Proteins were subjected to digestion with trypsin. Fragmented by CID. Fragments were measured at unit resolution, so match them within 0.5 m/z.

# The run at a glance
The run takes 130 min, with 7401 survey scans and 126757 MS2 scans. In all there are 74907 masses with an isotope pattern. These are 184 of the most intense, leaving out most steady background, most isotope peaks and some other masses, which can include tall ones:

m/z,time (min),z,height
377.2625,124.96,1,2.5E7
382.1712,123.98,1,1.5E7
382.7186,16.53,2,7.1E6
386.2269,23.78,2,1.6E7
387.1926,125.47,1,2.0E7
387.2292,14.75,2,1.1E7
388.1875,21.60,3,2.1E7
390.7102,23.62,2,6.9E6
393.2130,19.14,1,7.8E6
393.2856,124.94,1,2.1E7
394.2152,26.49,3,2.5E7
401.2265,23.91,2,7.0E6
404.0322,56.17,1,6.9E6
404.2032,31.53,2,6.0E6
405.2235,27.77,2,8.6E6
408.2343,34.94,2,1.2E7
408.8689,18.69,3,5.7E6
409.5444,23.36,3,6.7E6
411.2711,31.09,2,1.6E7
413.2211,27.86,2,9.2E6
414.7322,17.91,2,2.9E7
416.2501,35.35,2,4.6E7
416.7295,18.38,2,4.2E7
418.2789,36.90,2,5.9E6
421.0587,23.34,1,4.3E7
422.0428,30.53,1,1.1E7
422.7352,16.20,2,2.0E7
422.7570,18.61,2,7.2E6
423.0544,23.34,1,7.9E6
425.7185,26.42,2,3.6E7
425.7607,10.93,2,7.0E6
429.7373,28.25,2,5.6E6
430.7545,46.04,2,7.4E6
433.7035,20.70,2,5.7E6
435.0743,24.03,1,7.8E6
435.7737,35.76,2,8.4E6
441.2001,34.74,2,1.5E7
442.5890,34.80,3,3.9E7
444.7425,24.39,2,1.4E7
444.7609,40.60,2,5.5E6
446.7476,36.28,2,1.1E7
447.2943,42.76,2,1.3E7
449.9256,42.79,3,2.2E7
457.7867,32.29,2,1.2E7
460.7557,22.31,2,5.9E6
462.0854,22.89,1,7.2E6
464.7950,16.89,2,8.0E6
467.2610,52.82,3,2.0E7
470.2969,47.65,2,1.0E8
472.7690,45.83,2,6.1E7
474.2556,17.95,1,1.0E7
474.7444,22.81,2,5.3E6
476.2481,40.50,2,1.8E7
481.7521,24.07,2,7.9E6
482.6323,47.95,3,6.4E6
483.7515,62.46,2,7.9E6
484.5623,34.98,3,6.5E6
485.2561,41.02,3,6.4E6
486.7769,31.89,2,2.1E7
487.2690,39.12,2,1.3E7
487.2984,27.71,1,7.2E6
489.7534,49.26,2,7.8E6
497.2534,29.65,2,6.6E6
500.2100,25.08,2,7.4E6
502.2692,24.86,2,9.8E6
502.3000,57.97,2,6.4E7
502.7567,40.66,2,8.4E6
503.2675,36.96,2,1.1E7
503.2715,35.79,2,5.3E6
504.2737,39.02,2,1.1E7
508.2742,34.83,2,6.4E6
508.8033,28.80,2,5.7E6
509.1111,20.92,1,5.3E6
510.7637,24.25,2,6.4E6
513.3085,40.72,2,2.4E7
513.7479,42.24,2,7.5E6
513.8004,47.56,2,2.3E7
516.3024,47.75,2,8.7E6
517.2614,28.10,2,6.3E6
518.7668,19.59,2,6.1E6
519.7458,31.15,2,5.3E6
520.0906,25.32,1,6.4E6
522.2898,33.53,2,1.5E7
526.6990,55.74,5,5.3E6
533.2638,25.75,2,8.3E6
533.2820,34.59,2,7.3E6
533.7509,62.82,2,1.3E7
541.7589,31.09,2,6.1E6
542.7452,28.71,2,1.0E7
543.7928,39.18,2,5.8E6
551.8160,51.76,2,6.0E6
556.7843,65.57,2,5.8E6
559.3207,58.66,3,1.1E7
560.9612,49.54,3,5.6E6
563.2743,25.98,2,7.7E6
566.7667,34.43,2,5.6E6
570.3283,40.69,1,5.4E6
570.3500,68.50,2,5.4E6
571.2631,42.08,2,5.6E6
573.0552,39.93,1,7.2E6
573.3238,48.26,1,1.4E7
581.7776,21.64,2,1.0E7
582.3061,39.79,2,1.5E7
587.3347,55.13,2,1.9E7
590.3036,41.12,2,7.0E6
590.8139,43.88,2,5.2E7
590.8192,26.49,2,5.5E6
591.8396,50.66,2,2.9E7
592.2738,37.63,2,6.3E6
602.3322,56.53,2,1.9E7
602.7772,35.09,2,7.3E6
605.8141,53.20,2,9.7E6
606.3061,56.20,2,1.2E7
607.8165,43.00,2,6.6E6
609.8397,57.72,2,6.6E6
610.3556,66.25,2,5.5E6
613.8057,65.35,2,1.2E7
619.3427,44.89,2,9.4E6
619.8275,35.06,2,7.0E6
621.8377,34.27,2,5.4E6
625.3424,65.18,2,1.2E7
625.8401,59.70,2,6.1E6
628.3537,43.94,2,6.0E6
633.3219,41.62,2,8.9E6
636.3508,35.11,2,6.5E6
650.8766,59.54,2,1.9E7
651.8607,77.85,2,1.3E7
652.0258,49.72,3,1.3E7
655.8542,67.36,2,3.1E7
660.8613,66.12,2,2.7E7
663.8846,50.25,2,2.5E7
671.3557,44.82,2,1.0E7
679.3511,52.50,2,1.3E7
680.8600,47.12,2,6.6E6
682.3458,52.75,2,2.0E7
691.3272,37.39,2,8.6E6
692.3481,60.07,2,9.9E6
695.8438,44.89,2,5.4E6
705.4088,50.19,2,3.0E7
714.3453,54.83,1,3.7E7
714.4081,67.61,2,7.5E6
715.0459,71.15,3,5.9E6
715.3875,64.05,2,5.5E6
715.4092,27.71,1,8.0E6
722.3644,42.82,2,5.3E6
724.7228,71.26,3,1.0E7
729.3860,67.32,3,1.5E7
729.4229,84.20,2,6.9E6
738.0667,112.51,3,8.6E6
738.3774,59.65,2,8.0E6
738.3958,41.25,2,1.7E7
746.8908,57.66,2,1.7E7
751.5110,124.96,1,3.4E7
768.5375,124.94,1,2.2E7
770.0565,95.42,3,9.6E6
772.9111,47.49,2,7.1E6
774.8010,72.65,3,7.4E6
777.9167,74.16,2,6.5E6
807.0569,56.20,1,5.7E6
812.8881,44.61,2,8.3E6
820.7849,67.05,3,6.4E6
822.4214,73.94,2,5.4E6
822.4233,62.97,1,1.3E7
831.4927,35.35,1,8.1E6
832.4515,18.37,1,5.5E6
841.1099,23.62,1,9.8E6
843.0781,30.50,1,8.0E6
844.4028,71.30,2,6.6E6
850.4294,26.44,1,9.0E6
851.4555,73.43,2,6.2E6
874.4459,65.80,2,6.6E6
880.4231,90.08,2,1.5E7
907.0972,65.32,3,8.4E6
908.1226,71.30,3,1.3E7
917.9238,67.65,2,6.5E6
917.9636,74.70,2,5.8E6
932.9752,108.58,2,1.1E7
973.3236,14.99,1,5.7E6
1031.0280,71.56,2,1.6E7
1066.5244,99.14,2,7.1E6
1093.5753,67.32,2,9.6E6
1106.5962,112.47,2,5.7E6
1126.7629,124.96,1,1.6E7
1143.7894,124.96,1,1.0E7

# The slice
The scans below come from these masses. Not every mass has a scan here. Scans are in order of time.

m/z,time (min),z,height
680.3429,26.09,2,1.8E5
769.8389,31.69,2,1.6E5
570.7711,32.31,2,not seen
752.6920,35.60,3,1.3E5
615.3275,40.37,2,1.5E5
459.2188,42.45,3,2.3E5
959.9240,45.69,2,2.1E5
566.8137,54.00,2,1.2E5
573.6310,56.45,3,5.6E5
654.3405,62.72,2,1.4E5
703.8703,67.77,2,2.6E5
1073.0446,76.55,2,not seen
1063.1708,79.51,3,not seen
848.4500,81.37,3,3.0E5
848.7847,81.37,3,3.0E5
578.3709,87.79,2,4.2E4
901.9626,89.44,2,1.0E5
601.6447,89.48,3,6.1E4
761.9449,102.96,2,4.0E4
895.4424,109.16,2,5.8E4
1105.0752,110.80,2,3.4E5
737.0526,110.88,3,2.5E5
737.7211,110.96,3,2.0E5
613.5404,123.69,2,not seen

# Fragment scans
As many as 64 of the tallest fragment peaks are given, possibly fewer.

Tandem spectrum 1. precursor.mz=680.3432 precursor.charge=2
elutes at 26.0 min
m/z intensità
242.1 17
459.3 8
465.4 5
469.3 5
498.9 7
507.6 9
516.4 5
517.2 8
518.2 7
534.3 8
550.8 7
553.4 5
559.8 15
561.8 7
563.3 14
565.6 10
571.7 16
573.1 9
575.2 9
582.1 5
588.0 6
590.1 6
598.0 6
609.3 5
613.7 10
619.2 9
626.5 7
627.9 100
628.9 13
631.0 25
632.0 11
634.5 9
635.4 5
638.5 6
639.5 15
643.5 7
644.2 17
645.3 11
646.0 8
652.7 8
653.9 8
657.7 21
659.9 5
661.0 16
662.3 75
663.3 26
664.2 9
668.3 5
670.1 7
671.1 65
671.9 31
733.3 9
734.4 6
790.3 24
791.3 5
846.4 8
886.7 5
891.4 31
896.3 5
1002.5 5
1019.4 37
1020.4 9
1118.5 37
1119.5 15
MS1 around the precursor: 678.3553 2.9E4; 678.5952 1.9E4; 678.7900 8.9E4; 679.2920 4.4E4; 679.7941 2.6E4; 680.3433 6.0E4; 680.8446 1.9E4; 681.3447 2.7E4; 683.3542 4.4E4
Proposed sequence: IQVQTGNC[Carbamidomethyl]GQVR
Confidence: almost certain
Alternatives: none in contention
Fragment matches: b2 (242.1), y4 (459.3), b4 (469.3), b5-NH3 (553.4), y10++ (559.8), b6-H2O (609.3), y5 (619.2), prec-H2O++ (671.1), y6 (733.3), y7 (790.3), y7 13C (791.3), y8 (891.4), y9-NH3 (1002.5), y9 (1019.4), y9 13C (1020.4), y10 (1118.5), y10 13C (1119.5)

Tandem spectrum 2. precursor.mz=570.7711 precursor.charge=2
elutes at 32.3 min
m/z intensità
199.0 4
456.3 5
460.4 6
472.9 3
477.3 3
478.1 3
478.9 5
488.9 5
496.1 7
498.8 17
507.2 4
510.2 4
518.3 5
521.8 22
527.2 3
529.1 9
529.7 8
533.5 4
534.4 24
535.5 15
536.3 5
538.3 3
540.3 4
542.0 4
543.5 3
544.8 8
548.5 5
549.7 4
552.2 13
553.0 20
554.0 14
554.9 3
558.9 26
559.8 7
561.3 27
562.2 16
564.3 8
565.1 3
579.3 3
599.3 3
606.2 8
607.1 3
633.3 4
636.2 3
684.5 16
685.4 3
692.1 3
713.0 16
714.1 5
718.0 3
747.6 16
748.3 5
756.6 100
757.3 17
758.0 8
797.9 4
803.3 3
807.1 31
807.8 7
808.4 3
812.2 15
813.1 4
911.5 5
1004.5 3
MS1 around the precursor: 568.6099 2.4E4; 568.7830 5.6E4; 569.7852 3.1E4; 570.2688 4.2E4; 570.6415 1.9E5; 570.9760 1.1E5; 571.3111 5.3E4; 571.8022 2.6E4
Proposed sequence: LDYDVGGSSAR with an M+1 precursor
Confidence: almost certain
Alternatives: none in contention
Fragment matches: y5 (477.3), b4 (507.2), y6 (534.4), prec-H2O++ (561.3), b5 (606.2), b5 13C (607.1), y7 (633.3), y8 (748.3), b8 (807.1), y9 (911.5)

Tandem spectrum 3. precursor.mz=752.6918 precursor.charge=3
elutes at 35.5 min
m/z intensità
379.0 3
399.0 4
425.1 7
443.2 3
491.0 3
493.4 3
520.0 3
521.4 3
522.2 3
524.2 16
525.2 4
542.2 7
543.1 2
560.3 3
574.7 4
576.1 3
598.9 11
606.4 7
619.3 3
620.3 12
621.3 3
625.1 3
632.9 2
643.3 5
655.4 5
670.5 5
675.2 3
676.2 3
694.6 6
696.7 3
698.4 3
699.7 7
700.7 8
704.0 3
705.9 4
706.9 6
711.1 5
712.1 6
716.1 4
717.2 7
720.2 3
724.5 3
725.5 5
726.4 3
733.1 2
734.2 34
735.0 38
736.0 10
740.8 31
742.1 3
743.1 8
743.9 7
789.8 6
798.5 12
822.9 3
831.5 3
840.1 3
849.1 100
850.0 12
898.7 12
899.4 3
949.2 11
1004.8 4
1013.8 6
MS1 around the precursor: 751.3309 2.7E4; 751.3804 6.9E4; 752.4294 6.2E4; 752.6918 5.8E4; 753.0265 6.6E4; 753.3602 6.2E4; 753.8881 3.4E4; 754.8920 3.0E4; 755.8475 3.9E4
Proposed sequence: ETETVTQGTLPVQDEHGADTK
Confidence: almost certain
Alternatives: none in contention
Fragment matches: b5 (560.3), y11++ (598.9), b12-H2O++ or b12-NH3++ (620.3), y14++ (734.2), y15++ (798.5), y16++ (849.1), y17++ (898.7), y18++ (949.2)

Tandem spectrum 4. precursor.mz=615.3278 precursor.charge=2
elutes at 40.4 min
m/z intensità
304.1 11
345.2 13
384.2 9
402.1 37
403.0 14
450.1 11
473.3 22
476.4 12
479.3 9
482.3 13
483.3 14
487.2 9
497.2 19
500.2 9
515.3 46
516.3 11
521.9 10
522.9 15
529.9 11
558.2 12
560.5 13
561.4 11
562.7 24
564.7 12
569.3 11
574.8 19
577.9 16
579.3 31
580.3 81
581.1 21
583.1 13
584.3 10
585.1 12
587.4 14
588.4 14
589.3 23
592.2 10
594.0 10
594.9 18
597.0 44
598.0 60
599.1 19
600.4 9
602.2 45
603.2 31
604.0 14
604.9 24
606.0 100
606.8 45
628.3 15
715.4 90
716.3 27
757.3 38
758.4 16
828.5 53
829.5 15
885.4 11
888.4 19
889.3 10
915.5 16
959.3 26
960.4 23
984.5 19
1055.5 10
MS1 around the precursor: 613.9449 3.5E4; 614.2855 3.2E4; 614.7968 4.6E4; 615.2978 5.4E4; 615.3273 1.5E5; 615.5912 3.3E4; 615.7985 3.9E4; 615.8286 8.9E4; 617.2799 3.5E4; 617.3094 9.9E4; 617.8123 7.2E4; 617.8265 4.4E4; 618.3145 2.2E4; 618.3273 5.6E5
Proposed sequence: ADQSLIEAGVAR
Confidence: almost certain
Alternatives: none in contention
Fragment matches: y3 (345.2), y4-H2O or b4-H2O (384.2), b4 or y4 (402.1), y5 (473.3), a5 (487.2), b5-H2O (497.2), b5 (515.3), b5 13C (516.3), y11++ (580.3), y6-H2O (584.3), y6 (602.2), prec-H2O++ (606.0), b6 (628.3), y7 (715.4), y7 13C (716.3), b7 (757.3), b7 13C (758.4), y8 (828.5), y8 13C (829.5), b9 (885.4), y9 (915.5), b10 (984.5), b11 (1055.5)

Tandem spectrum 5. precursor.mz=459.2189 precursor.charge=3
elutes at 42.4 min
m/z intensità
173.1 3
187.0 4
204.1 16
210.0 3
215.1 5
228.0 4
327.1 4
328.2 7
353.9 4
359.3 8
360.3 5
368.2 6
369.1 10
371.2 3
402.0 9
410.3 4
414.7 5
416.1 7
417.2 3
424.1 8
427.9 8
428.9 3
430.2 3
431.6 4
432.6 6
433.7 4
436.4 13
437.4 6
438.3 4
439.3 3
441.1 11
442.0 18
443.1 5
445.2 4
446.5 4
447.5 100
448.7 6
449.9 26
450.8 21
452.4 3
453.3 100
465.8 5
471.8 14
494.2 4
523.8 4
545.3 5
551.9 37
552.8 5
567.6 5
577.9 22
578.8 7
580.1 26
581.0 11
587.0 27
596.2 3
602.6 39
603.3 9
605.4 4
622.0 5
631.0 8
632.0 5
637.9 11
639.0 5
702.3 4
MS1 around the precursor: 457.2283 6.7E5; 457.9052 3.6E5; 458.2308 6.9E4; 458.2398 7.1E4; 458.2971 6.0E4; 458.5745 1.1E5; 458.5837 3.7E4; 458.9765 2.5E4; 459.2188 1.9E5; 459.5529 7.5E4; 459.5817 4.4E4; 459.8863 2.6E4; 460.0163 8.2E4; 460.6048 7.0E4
Proposed sequence: no peptide assigned

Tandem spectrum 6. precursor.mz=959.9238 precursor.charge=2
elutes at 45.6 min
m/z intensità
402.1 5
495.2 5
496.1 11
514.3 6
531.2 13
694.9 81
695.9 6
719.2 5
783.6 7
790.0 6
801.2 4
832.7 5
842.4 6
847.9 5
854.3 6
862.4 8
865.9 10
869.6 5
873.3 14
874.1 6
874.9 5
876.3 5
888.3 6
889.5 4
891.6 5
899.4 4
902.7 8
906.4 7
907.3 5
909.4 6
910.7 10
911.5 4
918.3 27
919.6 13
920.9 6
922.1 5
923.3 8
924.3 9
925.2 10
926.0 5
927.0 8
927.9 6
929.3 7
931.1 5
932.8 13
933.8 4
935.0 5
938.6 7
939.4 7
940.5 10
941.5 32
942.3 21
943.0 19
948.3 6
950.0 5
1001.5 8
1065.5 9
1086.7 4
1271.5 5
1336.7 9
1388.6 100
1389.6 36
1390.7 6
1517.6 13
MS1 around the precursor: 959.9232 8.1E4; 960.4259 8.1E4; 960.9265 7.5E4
Proposed sequence: TSNVEPPEFGAAADGDADR
Confidence: almost certain
Alternatives: none in contention
Fragment matches: b4 (402.1), b5-NH3 (514.3), b5 (531.2), y14++ (694.9), y7 (719.2), b8 (854.3), y17++ (865.9), y18++ (909.4), y10 (918.3), b9 (1001.5), y11 (1065.5), b13 (1271.5), y14 (1388.6), y14 13C (1389.6), y15 (1517.6)

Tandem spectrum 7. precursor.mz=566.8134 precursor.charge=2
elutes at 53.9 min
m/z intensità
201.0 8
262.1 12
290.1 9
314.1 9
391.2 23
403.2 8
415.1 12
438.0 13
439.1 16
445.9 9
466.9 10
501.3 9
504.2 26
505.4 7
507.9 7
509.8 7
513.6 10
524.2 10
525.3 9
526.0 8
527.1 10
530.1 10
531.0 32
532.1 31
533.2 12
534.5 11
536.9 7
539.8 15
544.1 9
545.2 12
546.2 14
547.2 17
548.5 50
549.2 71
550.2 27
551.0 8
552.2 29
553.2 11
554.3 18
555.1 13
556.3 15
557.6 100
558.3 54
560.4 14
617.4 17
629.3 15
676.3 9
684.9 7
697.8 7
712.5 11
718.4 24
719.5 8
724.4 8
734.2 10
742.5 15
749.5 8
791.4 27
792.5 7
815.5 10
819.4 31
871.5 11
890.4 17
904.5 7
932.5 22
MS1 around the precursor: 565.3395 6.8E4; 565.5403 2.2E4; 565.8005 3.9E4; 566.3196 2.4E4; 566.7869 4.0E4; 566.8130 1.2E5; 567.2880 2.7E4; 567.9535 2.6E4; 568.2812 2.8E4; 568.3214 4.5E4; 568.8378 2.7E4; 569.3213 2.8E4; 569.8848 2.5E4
Proposed sequence: AELTTLLESR
Confidence: almost certain
Alternatives: none in contention
Fragment matches: b2 (201.0), y2 (262.1), b3 (314.1), y3 (391.2), b4 (415.1), y8++ (466.9), y4 (504.2), y4 13C (505.4), prec-H2O++ (557.6), y5 (617.4), b6 (629.3), y6 (718.4), y6 13C (719.5), b7-H2O (724.4), b7 (742.5), y7 (819.4), b8 (871.5), y8 (932.5)

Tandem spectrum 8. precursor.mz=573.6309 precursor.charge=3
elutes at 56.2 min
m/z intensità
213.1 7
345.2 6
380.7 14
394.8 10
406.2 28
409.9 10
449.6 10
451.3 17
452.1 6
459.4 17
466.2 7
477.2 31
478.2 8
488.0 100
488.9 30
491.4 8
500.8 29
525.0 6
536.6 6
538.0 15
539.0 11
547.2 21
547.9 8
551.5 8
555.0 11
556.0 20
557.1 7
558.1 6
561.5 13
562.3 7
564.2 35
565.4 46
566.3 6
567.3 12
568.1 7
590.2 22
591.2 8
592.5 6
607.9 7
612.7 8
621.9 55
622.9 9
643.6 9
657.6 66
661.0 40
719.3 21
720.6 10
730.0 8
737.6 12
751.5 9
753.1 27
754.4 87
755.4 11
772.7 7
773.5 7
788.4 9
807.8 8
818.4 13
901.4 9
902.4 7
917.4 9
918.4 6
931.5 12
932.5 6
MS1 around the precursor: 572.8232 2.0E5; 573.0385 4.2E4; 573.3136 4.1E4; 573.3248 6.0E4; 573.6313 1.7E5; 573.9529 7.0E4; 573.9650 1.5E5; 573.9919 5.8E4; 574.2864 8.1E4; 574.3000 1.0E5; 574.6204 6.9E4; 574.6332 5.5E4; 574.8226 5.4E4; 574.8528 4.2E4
Proposed sequence: WHPGNPVLVEIAC[Carbamidomethyl]AR
Confidence: almost certain
Alternatives: none in contention
Fragment matches: b6++ (345.2), b7++ (394.8), y3 (406.2), y7++ (409.9), b8++ (451.3), y8++ (466.2), y4 (477.2), b9++ (500.8), y10++ (564.2), b10++ (565.4), y5 (590.2), y5 13C (591.2), b11++ (621.9), b12++ (657.6), y6 (719.3), b13++ (737.6), b7 (788.4), y7 (818.4), b8 (901.4), y8 (931.5), y8 13C (932.5)

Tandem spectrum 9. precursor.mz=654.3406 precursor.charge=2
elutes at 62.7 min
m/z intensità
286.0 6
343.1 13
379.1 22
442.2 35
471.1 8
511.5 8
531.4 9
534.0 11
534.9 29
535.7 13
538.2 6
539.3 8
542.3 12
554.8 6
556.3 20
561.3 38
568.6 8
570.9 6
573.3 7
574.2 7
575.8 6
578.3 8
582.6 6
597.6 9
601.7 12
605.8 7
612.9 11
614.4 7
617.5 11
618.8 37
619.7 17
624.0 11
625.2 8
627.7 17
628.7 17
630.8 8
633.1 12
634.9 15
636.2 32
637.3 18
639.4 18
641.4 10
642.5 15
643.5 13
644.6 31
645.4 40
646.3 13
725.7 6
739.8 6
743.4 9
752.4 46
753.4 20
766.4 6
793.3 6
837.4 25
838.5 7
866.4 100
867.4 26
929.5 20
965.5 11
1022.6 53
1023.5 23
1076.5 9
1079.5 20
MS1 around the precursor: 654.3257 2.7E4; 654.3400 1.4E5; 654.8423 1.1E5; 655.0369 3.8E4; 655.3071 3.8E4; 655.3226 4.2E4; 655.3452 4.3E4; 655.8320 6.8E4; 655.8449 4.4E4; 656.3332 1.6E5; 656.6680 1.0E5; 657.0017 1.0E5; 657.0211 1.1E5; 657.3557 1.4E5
Proposed sequence: DAVGVNPLYFGR
Confidence: almost certain
Alternatives: none in contention
Fragment matches: b3 (286.0), b4 (343.1), y3 (379.1), b5 (442.2), b6-H2O (538.2), y4 (542.3), b6 (556.3), y10++ (561.3), b7-NH3 (636.2), b7-NH3 13C (637.3), prec-H2O++ (645.4), y6 (752.4), y6 13C (753.4), b8 (766.4), y7 (866.4), y7 13C (867.4), b9 (929.5), y8 (965.5), y9 (1022.6), y9 13C (1023.5), b10 (1076.5)

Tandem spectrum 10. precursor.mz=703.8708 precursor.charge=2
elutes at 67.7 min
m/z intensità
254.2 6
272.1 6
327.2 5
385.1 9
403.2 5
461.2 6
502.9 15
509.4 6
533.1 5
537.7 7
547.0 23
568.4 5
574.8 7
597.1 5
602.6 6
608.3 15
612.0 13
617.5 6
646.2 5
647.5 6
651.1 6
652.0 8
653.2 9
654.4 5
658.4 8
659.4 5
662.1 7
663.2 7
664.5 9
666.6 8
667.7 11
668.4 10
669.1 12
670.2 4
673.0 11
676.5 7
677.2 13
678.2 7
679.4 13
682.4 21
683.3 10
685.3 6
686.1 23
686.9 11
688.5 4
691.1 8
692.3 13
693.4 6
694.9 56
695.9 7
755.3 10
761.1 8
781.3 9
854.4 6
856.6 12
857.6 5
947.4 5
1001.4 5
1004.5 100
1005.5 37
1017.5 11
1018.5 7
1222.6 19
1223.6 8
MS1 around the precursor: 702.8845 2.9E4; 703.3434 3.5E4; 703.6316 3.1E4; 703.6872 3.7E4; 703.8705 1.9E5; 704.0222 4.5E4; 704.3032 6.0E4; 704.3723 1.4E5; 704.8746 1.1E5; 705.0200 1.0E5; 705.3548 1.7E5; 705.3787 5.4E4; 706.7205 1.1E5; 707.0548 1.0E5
Proposed sequence: LASMPDIAFSIGGK
Confidence: almost certain
Alternatives: none in contention
Fragment matches: b3-H2O (254.2), b3 (272.1), b4-H2O (385.1), b4 (403.2), y5 (461.2), y10++ (502.9), y11++ (568.4), b6-H2O (597.1), y6 (608.3), y12++ (612.0), y7 (679.4), prec-H2O++ (694.9), b8-H2O (781.3), y10 (1004.5), y10 13C (1005.5), y12 (1222.6), y12 13C (1223.6)

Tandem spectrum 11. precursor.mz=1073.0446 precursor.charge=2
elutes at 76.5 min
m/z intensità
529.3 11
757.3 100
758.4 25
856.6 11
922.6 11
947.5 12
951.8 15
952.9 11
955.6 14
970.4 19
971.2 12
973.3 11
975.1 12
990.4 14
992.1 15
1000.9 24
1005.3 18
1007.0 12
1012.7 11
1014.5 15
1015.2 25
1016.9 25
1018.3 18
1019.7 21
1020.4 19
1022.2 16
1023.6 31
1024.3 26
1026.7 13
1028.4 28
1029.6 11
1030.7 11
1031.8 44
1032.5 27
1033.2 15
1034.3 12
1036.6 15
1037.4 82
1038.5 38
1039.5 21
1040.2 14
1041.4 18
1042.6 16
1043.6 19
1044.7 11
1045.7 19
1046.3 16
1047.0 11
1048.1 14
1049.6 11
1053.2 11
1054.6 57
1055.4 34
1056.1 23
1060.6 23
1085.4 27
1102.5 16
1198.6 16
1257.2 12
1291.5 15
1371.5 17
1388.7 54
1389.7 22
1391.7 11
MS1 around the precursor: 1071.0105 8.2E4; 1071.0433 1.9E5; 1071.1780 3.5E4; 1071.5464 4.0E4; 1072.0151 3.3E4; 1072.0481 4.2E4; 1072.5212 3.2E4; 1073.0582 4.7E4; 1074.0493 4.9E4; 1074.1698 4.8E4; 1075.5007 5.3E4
Proposed sequence: SLYDQINLIDNVPEDQLR
Confidence: highly likely
Alternatives: none in contention
Fragment matches: y6 (757.3), y6 13C (758.4), b8 (947.5), y8 (970.4), y8 13C (971.2), b9 (1060.6), y9 (1085.4), y10 (1198.6), b12 (1388.7), b12 13C (1389.7)

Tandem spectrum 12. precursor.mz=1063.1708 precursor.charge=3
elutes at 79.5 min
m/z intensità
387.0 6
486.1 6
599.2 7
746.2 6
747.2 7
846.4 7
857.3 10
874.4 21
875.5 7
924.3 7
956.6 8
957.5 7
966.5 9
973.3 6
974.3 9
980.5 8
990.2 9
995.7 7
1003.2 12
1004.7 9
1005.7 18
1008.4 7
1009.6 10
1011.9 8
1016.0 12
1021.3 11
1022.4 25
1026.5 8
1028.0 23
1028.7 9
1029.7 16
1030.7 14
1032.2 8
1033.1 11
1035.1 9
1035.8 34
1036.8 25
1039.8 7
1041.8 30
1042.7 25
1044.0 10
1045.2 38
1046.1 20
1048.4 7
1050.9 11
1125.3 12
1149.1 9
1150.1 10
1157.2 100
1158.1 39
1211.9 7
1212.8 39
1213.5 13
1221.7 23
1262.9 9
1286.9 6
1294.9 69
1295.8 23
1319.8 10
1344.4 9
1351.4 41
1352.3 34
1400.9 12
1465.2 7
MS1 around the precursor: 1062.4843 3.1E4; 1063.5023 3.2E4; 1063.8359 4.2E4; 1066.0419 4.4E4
Proposed sequence: C[Carbamidomethyl]PEVLFQPSFIGMEAAGIHETTYNSIM[Oxidation]K with an M+1 precursor
Confidence: more likely than not
Alternatives: C[Carbamidomethyl]PEVLFQPSFIGM[Oxidation]EAAGIHETTYNSIMK with an M+1 precursor [less likely]
The fragments leave the site open.
Fragment matches (best match): b3 (387.0), b4 (486.1), b5 (599.2), b6 (746.2), a7 (846.4), b7-NH3 (857.3), b7 (874.4), b7 13C (875.5), b18++ (974.3), y27+++ (1009.6), y21++ (1157.2), y23++ (1294.9), y24++ (1351.4), y25++ (1400.9), y26++ (1465.2)

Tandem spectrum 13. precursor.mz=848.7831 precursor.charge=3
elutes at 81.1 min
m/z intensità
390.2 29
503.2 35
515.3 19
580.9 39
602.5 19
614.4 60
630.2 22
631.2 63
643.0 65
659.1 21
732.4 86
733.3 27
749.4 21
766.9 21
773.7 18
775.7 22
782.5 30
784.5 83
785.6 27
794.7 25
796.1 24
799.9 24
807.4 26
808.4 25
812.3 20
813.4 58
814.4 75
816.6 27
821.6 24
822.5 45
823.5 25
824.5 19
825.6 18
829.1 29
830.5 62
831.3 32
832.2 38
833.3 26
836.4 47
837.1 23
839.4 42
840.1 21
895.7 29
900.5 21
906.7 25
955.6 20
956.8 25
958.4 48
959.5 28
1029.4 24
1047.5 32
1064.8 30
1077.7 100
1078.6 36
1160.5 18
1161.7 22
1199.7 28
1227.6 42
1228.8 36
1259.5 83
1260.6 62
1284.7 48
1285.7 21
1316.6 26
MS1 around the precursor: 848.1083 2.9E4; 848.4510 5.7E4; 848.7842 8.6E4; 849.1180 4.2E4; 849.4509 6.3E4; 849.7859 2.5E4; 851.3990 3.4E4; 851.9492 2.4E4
Proposed sequence: C[Carbamidomethyl]AAIADSGTSLLVGPTAIITQINEK with an M+1 precursor
Confidence: almost certain
Alternatives: none in contention
Fragment matches: y3 (390.2), y4 (503.2), b12++ (580.9), y11++ (614.4), b13++ (630.2), y5 (631.2), y12++ (643.0), b14++ (659.1), y6 (732.4), y6 13C (733.3), b17-H2O++ (784.5), y16-H2O++ (840.1), b19++ (906.7), b20++ (956.8), y8 (958.4), y8 13C (959.5), b11-H2O or y20++ (1029.4), b11 (1047.5), y21++ (1064.8), b22++ (1077.7), b12 (1160.5), y11 (1227.6), y11 13C (1228.8), b13 (1259.5), b13 13C (1260.6), y12 (1284.7), y12 13C (1285.7), b14 (1316.6)

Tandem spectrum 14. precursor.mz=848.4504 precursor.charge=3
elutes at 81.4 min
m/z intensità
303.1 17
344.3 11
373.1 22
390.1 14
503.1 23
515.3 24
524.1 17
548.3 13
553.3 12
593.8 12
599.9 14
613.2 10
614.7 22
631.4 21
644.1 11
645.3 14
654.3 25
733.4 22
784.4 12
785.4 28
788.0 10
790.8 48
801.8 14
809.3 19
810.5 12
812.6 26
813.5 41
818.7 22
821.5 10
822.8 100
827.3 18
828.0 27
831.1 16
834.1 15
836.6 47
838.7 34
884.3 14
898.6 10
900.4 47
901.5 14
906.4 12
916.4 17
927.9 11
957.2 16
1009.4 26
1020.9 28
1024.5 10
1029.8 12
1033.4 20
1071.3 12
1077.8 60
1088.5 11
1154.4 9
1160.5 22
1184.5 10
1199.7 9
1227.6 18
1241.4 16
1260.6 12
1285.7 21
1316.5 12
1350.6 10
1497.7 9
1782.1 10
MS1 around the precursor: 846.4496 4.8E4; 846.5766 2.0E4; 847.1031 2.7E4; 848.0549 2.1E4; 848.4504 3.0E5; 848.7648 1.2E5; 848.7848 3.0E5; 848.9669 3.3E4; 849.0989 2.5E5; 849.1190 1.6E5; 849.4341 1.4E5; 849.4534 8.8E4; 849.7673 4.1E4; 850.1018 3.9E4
Proposed sequence: C[Carbamidomethyl]AAIADSGTSLLVGPTAIITQINEK
Confidence: highly likely
Alternatives: none in contention
Fragment matches: b3 (303.1), y3-NH3 (373.1), y3 (390.1), y4 (503.1), y5-H2O (613.2), y5 (631.4), b17-H2O++ (784.4), b19++ or a10 (906.4), b10-H2O (916.4), y18++ (927.9), b20++ (957.2), b21++ (1020.9), b22++ (1077.8), b12 (1160.5), y11 (1227.6), b14 (1316.5)

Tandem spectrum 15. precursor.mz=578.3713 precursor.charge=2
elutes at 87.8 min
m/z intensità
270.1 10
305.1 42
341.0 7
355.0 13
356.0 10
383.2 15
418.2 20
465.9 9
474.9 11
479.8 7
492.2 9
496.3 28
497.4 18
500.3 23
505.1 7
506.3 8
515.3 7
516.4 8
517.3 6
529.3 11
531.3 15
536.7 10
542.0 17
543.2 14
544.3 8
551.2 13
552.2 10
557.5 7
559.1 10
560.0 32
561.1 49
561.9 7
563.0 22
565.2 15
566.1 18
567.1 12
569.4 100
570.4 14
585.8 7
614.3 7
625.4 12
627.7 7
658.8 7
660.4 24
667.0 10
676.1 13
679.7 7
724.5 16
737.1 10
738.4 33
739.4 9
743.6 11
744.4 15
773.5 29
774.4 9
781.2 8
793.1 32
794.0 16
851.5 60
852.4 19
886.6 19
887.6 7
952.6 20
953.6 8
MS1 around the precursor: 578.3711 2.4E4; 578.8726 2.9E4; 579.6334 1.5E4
Proposed sequence: GVLLLELLTGK
Confidence: highly likely
Alternatives: none in contention
Fragment matches: b3 (270.1), y3 (305.1), b4 (383.2), y4 (418.2), b5 (496.3), y9++ (500.3), y5 (531.3), prec-H2O++ (569.4), b6 (625.4), y6 (660.4), b7 (738.4), b7 13C (739.4), y7 (773.5), y7 13C (774.4), b8 (851.5), b8 13C (852.4), y8 (886.6), y8 13C (887.6), b9 (952.6), b9 13C (953.6)

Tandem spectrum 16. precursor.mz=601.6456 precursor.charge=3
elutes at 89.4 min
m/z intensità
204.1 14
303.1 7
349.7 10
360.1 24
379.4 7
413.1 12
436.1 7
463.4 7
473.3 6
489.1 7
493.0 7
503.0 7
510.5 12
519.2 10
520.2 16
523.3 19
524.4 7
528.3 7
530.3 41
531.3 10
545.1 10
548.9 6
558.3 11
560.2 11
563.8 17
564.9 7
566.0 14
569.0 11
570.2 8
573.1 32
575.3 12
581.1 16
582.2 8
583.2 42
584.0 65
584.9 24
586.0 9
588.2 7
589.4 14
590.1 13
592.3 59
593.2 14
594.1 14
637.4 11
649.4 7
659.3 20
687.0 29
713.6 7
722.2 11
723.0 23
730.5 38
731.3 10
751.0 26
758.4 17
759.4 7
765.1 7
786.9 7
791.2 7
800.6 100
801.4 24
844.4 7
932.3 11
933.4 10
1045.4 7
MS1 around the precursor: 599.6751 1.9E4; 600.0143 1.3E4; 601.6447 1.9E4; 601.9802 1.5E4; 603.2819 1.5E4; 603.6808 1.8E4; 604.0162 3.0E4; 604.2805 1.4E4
Proposed sequence: EDVSGEMALLVEGLGVGK
Confidence: almost certain
Alternatives: none in contention
Fragment matches: y2 (204.1), y3 (303.1), y4 (360.1), b4-H2O (413.1), y5 (473.3), y10++ (493.0), b10++ (523.3), y11++ (528.3), y6 (530.3), y6 13C (531.3), b11-H2O++ (563.8), b11++ (573.1), b12++ (637.4), y13-H2O++ (649.4), y7 (659.3), y14++ (687.0), b14-H2O++ (713.6), y15++ (730.5), b15++ (751.0), y8 (758.4), y8 13C (759.4), b16++ (800.6), b9 (932.3), b10 (1045.4)

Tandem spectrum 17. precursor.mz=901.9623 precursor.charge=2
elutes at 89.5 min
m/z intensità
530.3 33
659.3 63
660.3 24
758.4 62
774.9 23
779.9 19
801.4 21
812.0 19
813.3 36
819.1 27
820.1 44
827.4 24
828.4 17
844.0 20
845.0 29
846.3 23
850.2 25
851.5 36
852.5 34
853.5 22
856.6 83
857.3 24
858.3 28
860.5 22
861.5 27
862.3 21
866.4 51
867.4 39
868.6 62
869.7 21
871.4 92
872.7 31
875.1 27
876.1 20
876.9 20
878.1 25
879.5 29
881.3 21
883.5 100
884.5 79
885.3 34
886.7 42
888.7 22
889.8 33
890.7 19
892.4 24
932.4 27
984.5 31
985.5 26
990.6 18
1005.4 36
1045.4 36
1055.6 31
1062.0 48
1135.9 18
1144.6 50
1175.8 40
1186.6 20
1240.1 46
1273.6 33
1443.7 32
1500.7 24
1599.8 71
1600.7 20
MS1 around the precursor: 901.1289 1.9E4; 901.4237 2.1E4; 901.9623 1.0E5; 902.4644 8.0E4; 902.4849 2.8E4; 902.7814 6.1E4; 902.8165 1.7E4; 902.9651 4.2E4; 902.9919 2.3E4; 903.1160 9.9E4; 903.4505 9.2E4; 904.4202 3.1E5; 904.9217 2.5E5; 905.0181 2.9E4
Same neutral mass as scan 16, in a different charge state and at about the same time. The peaks in common include scan 16's b9, b10, y6, y7 and y8.
Proposed sequence: EDVSGEMALLVEGLGVGK
Confidence: almost certain
Alternatives: none in contention
Fragment matches: y6 (530.3), y7 (659.3), y7 13C (660.3), y8 (758.4), y16++ (779.9), b8-H2O (801.4), y9 (871.4), b9 (932.4), y10 (984.5), b10 (1045.4), y11 (1055.6), b11 (1144.6), y12 (1186.6), b12 (1273.6), b14 (1443.7), b15 (1500.7), b16 (1599.8), b16 13C (1600.7)

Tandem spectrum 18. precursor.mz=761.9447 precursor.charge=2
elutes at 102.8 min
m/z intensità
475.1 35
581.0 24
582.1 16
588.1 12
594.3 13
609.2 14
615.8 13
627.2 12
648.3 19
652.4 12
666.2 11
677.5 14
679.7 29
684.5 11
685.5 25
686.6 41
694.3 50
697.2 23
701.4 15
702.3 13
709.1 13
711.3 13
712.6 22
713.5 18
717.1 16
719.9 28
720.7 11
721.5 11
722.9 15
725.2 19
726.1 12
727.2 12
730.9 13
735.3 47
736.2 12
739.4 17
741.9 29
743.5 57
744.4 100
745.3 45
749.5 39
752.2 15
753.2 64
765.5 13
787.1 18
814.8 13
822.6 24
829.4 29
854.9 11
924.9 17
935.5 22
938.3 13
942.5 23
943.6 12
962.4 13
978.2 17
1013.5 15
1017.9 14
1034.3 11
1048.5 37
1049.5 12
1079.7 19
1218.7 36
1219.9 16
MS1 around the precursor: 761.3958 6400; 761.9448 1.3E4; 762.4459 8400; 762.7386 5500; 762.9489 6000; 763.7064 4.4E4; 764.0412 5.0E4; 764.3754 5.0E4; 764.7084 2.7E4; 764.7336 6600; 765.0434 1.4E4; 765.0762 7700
Proposed sequence: PATPTIIGALLGLGTQ
Confidence: more likely than not
Alternatives: none in contention
Fragment matches: y5 (475.1), y6 (588.1), b7 (694.3), y7 (701.4), prec-H2O++ (753.2), y9 (829.4), b10 (935.5), y10 (942.5), y10 13C (943.6), b11 (1048.5), b11 13C (1049.5), b13 (1218.7)

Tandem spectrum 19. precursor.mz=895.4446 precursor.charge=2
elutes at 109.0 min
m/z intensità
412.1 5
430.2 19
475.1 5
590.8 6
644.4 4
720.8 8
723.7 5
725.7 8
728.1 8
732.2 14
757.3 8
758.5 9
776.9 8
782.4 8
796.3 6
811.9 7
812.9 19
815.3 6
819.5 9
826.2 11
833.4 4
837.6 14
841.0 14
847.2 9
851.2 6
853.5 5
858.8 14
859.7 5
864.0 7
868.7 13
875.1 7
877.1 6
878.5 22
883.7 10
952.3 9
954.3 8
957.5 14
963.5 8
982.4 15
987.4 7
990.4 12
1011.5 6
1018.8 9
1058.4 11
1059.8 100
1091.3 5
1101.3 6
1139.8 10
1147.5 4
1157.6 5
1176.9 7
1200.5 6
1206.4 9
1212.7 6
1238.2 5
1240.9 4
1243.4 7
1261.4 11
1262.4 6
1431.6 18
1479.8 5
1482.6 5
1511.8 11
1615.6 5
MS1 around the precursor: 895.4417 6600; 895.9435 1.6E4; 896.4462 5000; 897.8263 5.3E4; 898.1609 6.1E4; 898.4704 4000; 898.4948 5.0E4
Proposed sequence: [Acetyl]-MDWSAVTAEDLVAALR
Confidence: almost certain
Alternatives: none in contention
Fragment matches: y4-H2O (412.1), y4 (430.2), b3 (475.1), b6 (732.2), y7 (757.3), b7-H2O (815.3), b7 (833.4), y9 (957.5), y10 (1058.4), y11 (1157.6), b11 (1261.4), b11 13C (1262.4), b13 (1431.6), b15 (1615.6)

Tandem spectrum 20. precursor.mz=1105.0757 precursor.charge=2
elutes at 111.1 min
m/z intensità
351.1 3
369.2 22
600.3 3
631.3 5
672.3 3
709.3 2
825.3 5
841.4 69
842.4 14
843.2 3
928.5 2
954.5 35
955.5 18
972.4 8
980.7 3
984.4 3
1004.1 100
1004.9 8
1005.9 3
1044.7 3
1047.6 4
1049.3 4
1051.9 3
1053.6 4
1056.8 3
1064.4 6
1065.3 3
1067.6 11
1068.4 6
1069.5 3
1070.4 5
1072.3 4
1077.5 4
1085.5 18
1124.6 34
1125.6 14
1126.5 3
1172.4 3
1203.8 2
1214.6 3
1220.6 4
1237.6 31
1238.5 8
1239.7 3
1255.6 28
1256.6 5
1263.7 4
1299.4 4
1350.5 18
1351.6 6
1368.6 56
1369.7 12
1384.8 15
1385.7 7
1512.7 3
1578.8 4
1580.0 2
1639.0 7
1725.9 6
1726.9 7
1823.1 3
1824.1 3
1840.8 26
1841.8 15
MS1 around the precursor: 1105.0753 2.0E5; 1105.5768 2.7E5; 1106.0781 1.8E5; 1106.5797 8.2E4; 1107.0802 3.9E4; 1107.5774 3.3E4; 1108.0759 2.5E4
Proposed sequence: DSPGGPWQFIGLLPLFDPPR
Confidence: almost certain
Alternatives: none in contention
Fragment matches: y3-H2O (351.1), y3 (369.2), y5 (631.3), b8 (825.3), y7 (841.4), y7 13C (842.4), y8 (954.5), y8 13C (955.5), b9 (972.4), y18++ (1004.1), y19++ (1047.6), y9 (1067.6), b10 (1085.5), y10 (1124.6), y10 13C (1125.6), y11-NH3 (1220.6), y11 (1237.6), b12 (1255.6), b12 13C (1256.6), b13-H2O (1350.5), b13 (1368.6), b13 13C (1369.7), y12 (1384.8), y12 13C (1385.7), y13 (1512.7), b15 (1578.8), b16 (1725.9), b16 13C (1726.9), b17 (1840.8), b17 13C (1841.8)

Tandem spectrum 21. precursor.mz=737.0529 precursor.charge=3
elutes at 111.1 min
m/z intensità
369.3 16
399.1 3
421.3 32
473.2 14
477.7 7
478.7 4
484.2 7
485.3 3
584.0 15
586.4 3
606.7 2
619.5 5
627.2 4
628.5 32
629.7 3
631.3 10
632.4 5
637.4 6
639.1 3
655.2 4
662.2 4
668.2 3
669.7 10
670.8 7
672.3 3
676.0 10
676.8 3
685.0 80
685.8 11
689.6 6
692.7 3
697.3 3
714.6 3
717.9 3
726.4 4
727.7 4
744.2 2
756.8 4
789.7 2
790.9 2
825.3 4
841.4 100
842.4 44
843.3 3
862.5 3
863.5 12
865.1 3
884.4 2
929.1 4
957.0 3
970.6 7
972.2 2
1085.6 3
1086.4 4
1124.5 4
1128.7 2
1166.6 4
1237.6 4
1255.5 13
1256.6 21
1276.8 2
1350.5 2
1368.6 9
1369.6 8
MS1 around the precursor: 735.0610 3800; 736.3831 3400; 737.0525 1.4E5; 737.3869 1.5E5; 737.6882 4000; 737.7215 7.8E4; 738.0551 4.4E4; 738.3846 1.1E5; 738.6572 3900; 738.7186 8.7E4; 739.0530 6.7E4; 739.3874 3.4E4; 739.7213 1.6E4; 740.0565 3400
The same neutral mass as scan 20, in a different charge state and at about the same time. Shared peaks include that scan's b8, b10, b12, b13, y3, y5 and y7.
Proposed sequence: DSPGGPWQFIGLLPLFDPPR
Confidence: almost certain
Alternatives: none in contention
Fragment matches: y3 (369.3), y7++ (421.3), y4 (484.2), y4 13C (485.3), b12++ (628.5), y5 (631.3), y5 13C (632.4), b13-H2O++ (676.0), b13++ (685.0), b7 (697.3), y6-H2O (726.4), y13++ (756.8), b8 (825.3), y7 (841.4), y7 13C (842.4), b16++ (863.5), b10 (1085.6), b12 (1255.5), b13 (1368.6), b13 13C (1369.6)

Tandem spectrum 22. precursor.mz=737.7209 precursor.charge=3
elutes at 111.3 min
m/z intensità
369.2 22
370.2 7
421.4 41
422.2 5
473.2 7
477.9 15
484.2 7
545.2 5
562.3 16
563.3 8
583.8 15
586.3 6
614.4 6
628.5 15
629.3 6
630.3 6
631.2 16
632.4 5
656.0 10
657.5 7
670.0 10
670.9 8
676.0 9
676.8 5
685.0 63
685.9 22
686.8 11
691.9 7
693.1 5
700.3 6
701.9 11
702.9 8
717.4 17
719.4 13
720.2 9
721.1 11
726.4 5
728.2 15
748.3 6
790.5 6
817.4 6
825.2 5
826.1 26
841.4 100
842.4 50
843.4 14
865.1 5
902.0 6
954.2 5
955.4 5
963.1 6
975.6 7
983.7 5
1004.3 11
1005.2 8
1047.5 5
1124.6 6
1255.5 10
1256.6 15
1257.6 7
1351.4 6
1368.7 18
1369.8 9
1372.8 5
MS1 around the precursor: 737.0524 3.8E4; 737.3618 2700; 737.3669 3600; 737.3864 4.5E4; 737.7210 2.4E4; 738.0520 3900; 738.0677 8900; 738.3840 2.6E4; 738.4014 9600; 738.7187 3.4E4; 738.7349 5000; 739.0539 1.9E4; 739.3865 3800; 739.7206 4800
Proposed sequence: DSPGGPWQFIGLLPLFDPPR with an M+2 precursor
Confidence: almost certain
Alternatives: none in contention
Fragment matches: y3 (369.2), y3 13C (370.2), y7++ (421.4), y8++ (477.9), y4 (484.2), b12++ (628.5), y5 (631.2), b13-H2O++ (676.0), b13++ (685.0), y6-H2O (726.4), b8 (825.2), y7 (841.4), y7 13C (842.4), y18++ (1004.3), y19++ (1047.5), y10 (1124.6), b12 (1255.5), b13 (1368.7), b13 13C (1369.8)

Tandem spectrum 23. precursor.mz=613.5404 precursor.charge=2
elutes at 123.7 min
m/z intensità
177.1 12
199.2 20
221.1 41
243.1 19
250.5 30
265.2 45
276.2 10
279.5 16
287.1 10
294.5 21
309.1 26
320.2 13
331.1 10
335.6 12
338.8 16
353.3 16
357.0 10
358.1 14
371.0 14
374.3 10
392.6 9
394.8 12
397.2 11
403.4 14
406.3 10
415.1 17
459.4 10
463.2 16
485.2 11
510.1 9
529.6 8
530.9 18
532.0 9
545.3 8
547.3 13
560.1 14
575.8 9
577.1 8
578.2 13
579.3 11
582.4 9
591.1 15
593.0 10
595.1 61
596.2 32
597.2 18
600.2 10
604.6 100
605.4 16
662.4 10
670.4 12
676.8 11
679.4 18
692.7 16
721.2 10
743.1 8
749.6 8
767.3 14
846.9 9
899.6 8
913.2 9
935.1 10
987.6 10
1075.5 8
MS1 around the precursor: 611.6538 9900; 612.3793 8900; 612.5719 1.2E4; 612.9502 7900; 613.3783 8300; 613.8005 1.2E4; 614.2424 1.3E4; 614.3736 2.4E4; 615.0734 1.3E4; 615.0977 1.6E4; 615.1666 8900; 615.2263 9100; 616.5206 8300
Proposed sequence: no confident match

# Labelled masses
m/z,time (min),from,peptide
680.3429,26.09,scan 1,IQVQTGNC[Carbamidomethyl]GQVR
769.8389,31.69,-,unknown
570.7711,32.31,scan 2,LDYDVGGSSAR with an M+1 precursor
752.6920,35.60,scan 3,ETETVTQGTLPVQDEHGADTK
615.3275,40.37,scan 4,ADQSLIEAGVAR
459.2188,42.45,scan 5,unknown
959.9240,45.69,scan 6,TSNVEPPEFGAAADGDADR
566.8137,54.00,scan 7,AELTTLLESR
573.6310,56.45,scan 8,WHPGNPVLVEIAC[Carbamidomethyl]AR
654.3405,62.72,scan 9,DAVGVNPLYFGR
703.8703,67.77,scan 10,LASMPDIAFSIGGK
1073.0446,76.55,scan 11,SLYDQINLIDNVPEDQLR
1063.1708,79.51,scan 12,C[Carbamidomethyl]PEVLFQPSFIGMEAAGIHETTYNSIM[Oxidation]K with an M+1 precursor (site uncertain)
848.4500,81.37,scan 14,C[Carbamidomethyl]AAIADSGTSLLVGPTAIITQINEK
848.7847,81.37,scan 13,C[Carbamidomethyl]AAIADSGTSLLVGPTAIITQINEK with an M+1 precursor
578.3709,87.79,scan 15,GVLLLELLTGK
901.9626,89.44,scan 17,EDVSGEMALLVEGLGVGK
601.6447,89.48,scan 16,EDVSGEMALLVEGLGVGK
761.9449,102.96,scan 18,PATPTIIGALLGLGTQ (uncertain)
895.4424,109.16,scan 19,[Acetyl]-MDWSAVTAEDLVAALR
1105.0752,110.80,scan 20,DSPGGPWQFIGLLPLFDPPR
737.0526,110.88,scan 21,DSPGGPWQFIGLLPLFDPPR
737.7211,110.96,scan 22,DSPGGPWQFIGLLPLFDPPR with an M+2 precursor
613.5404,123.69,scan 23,unknown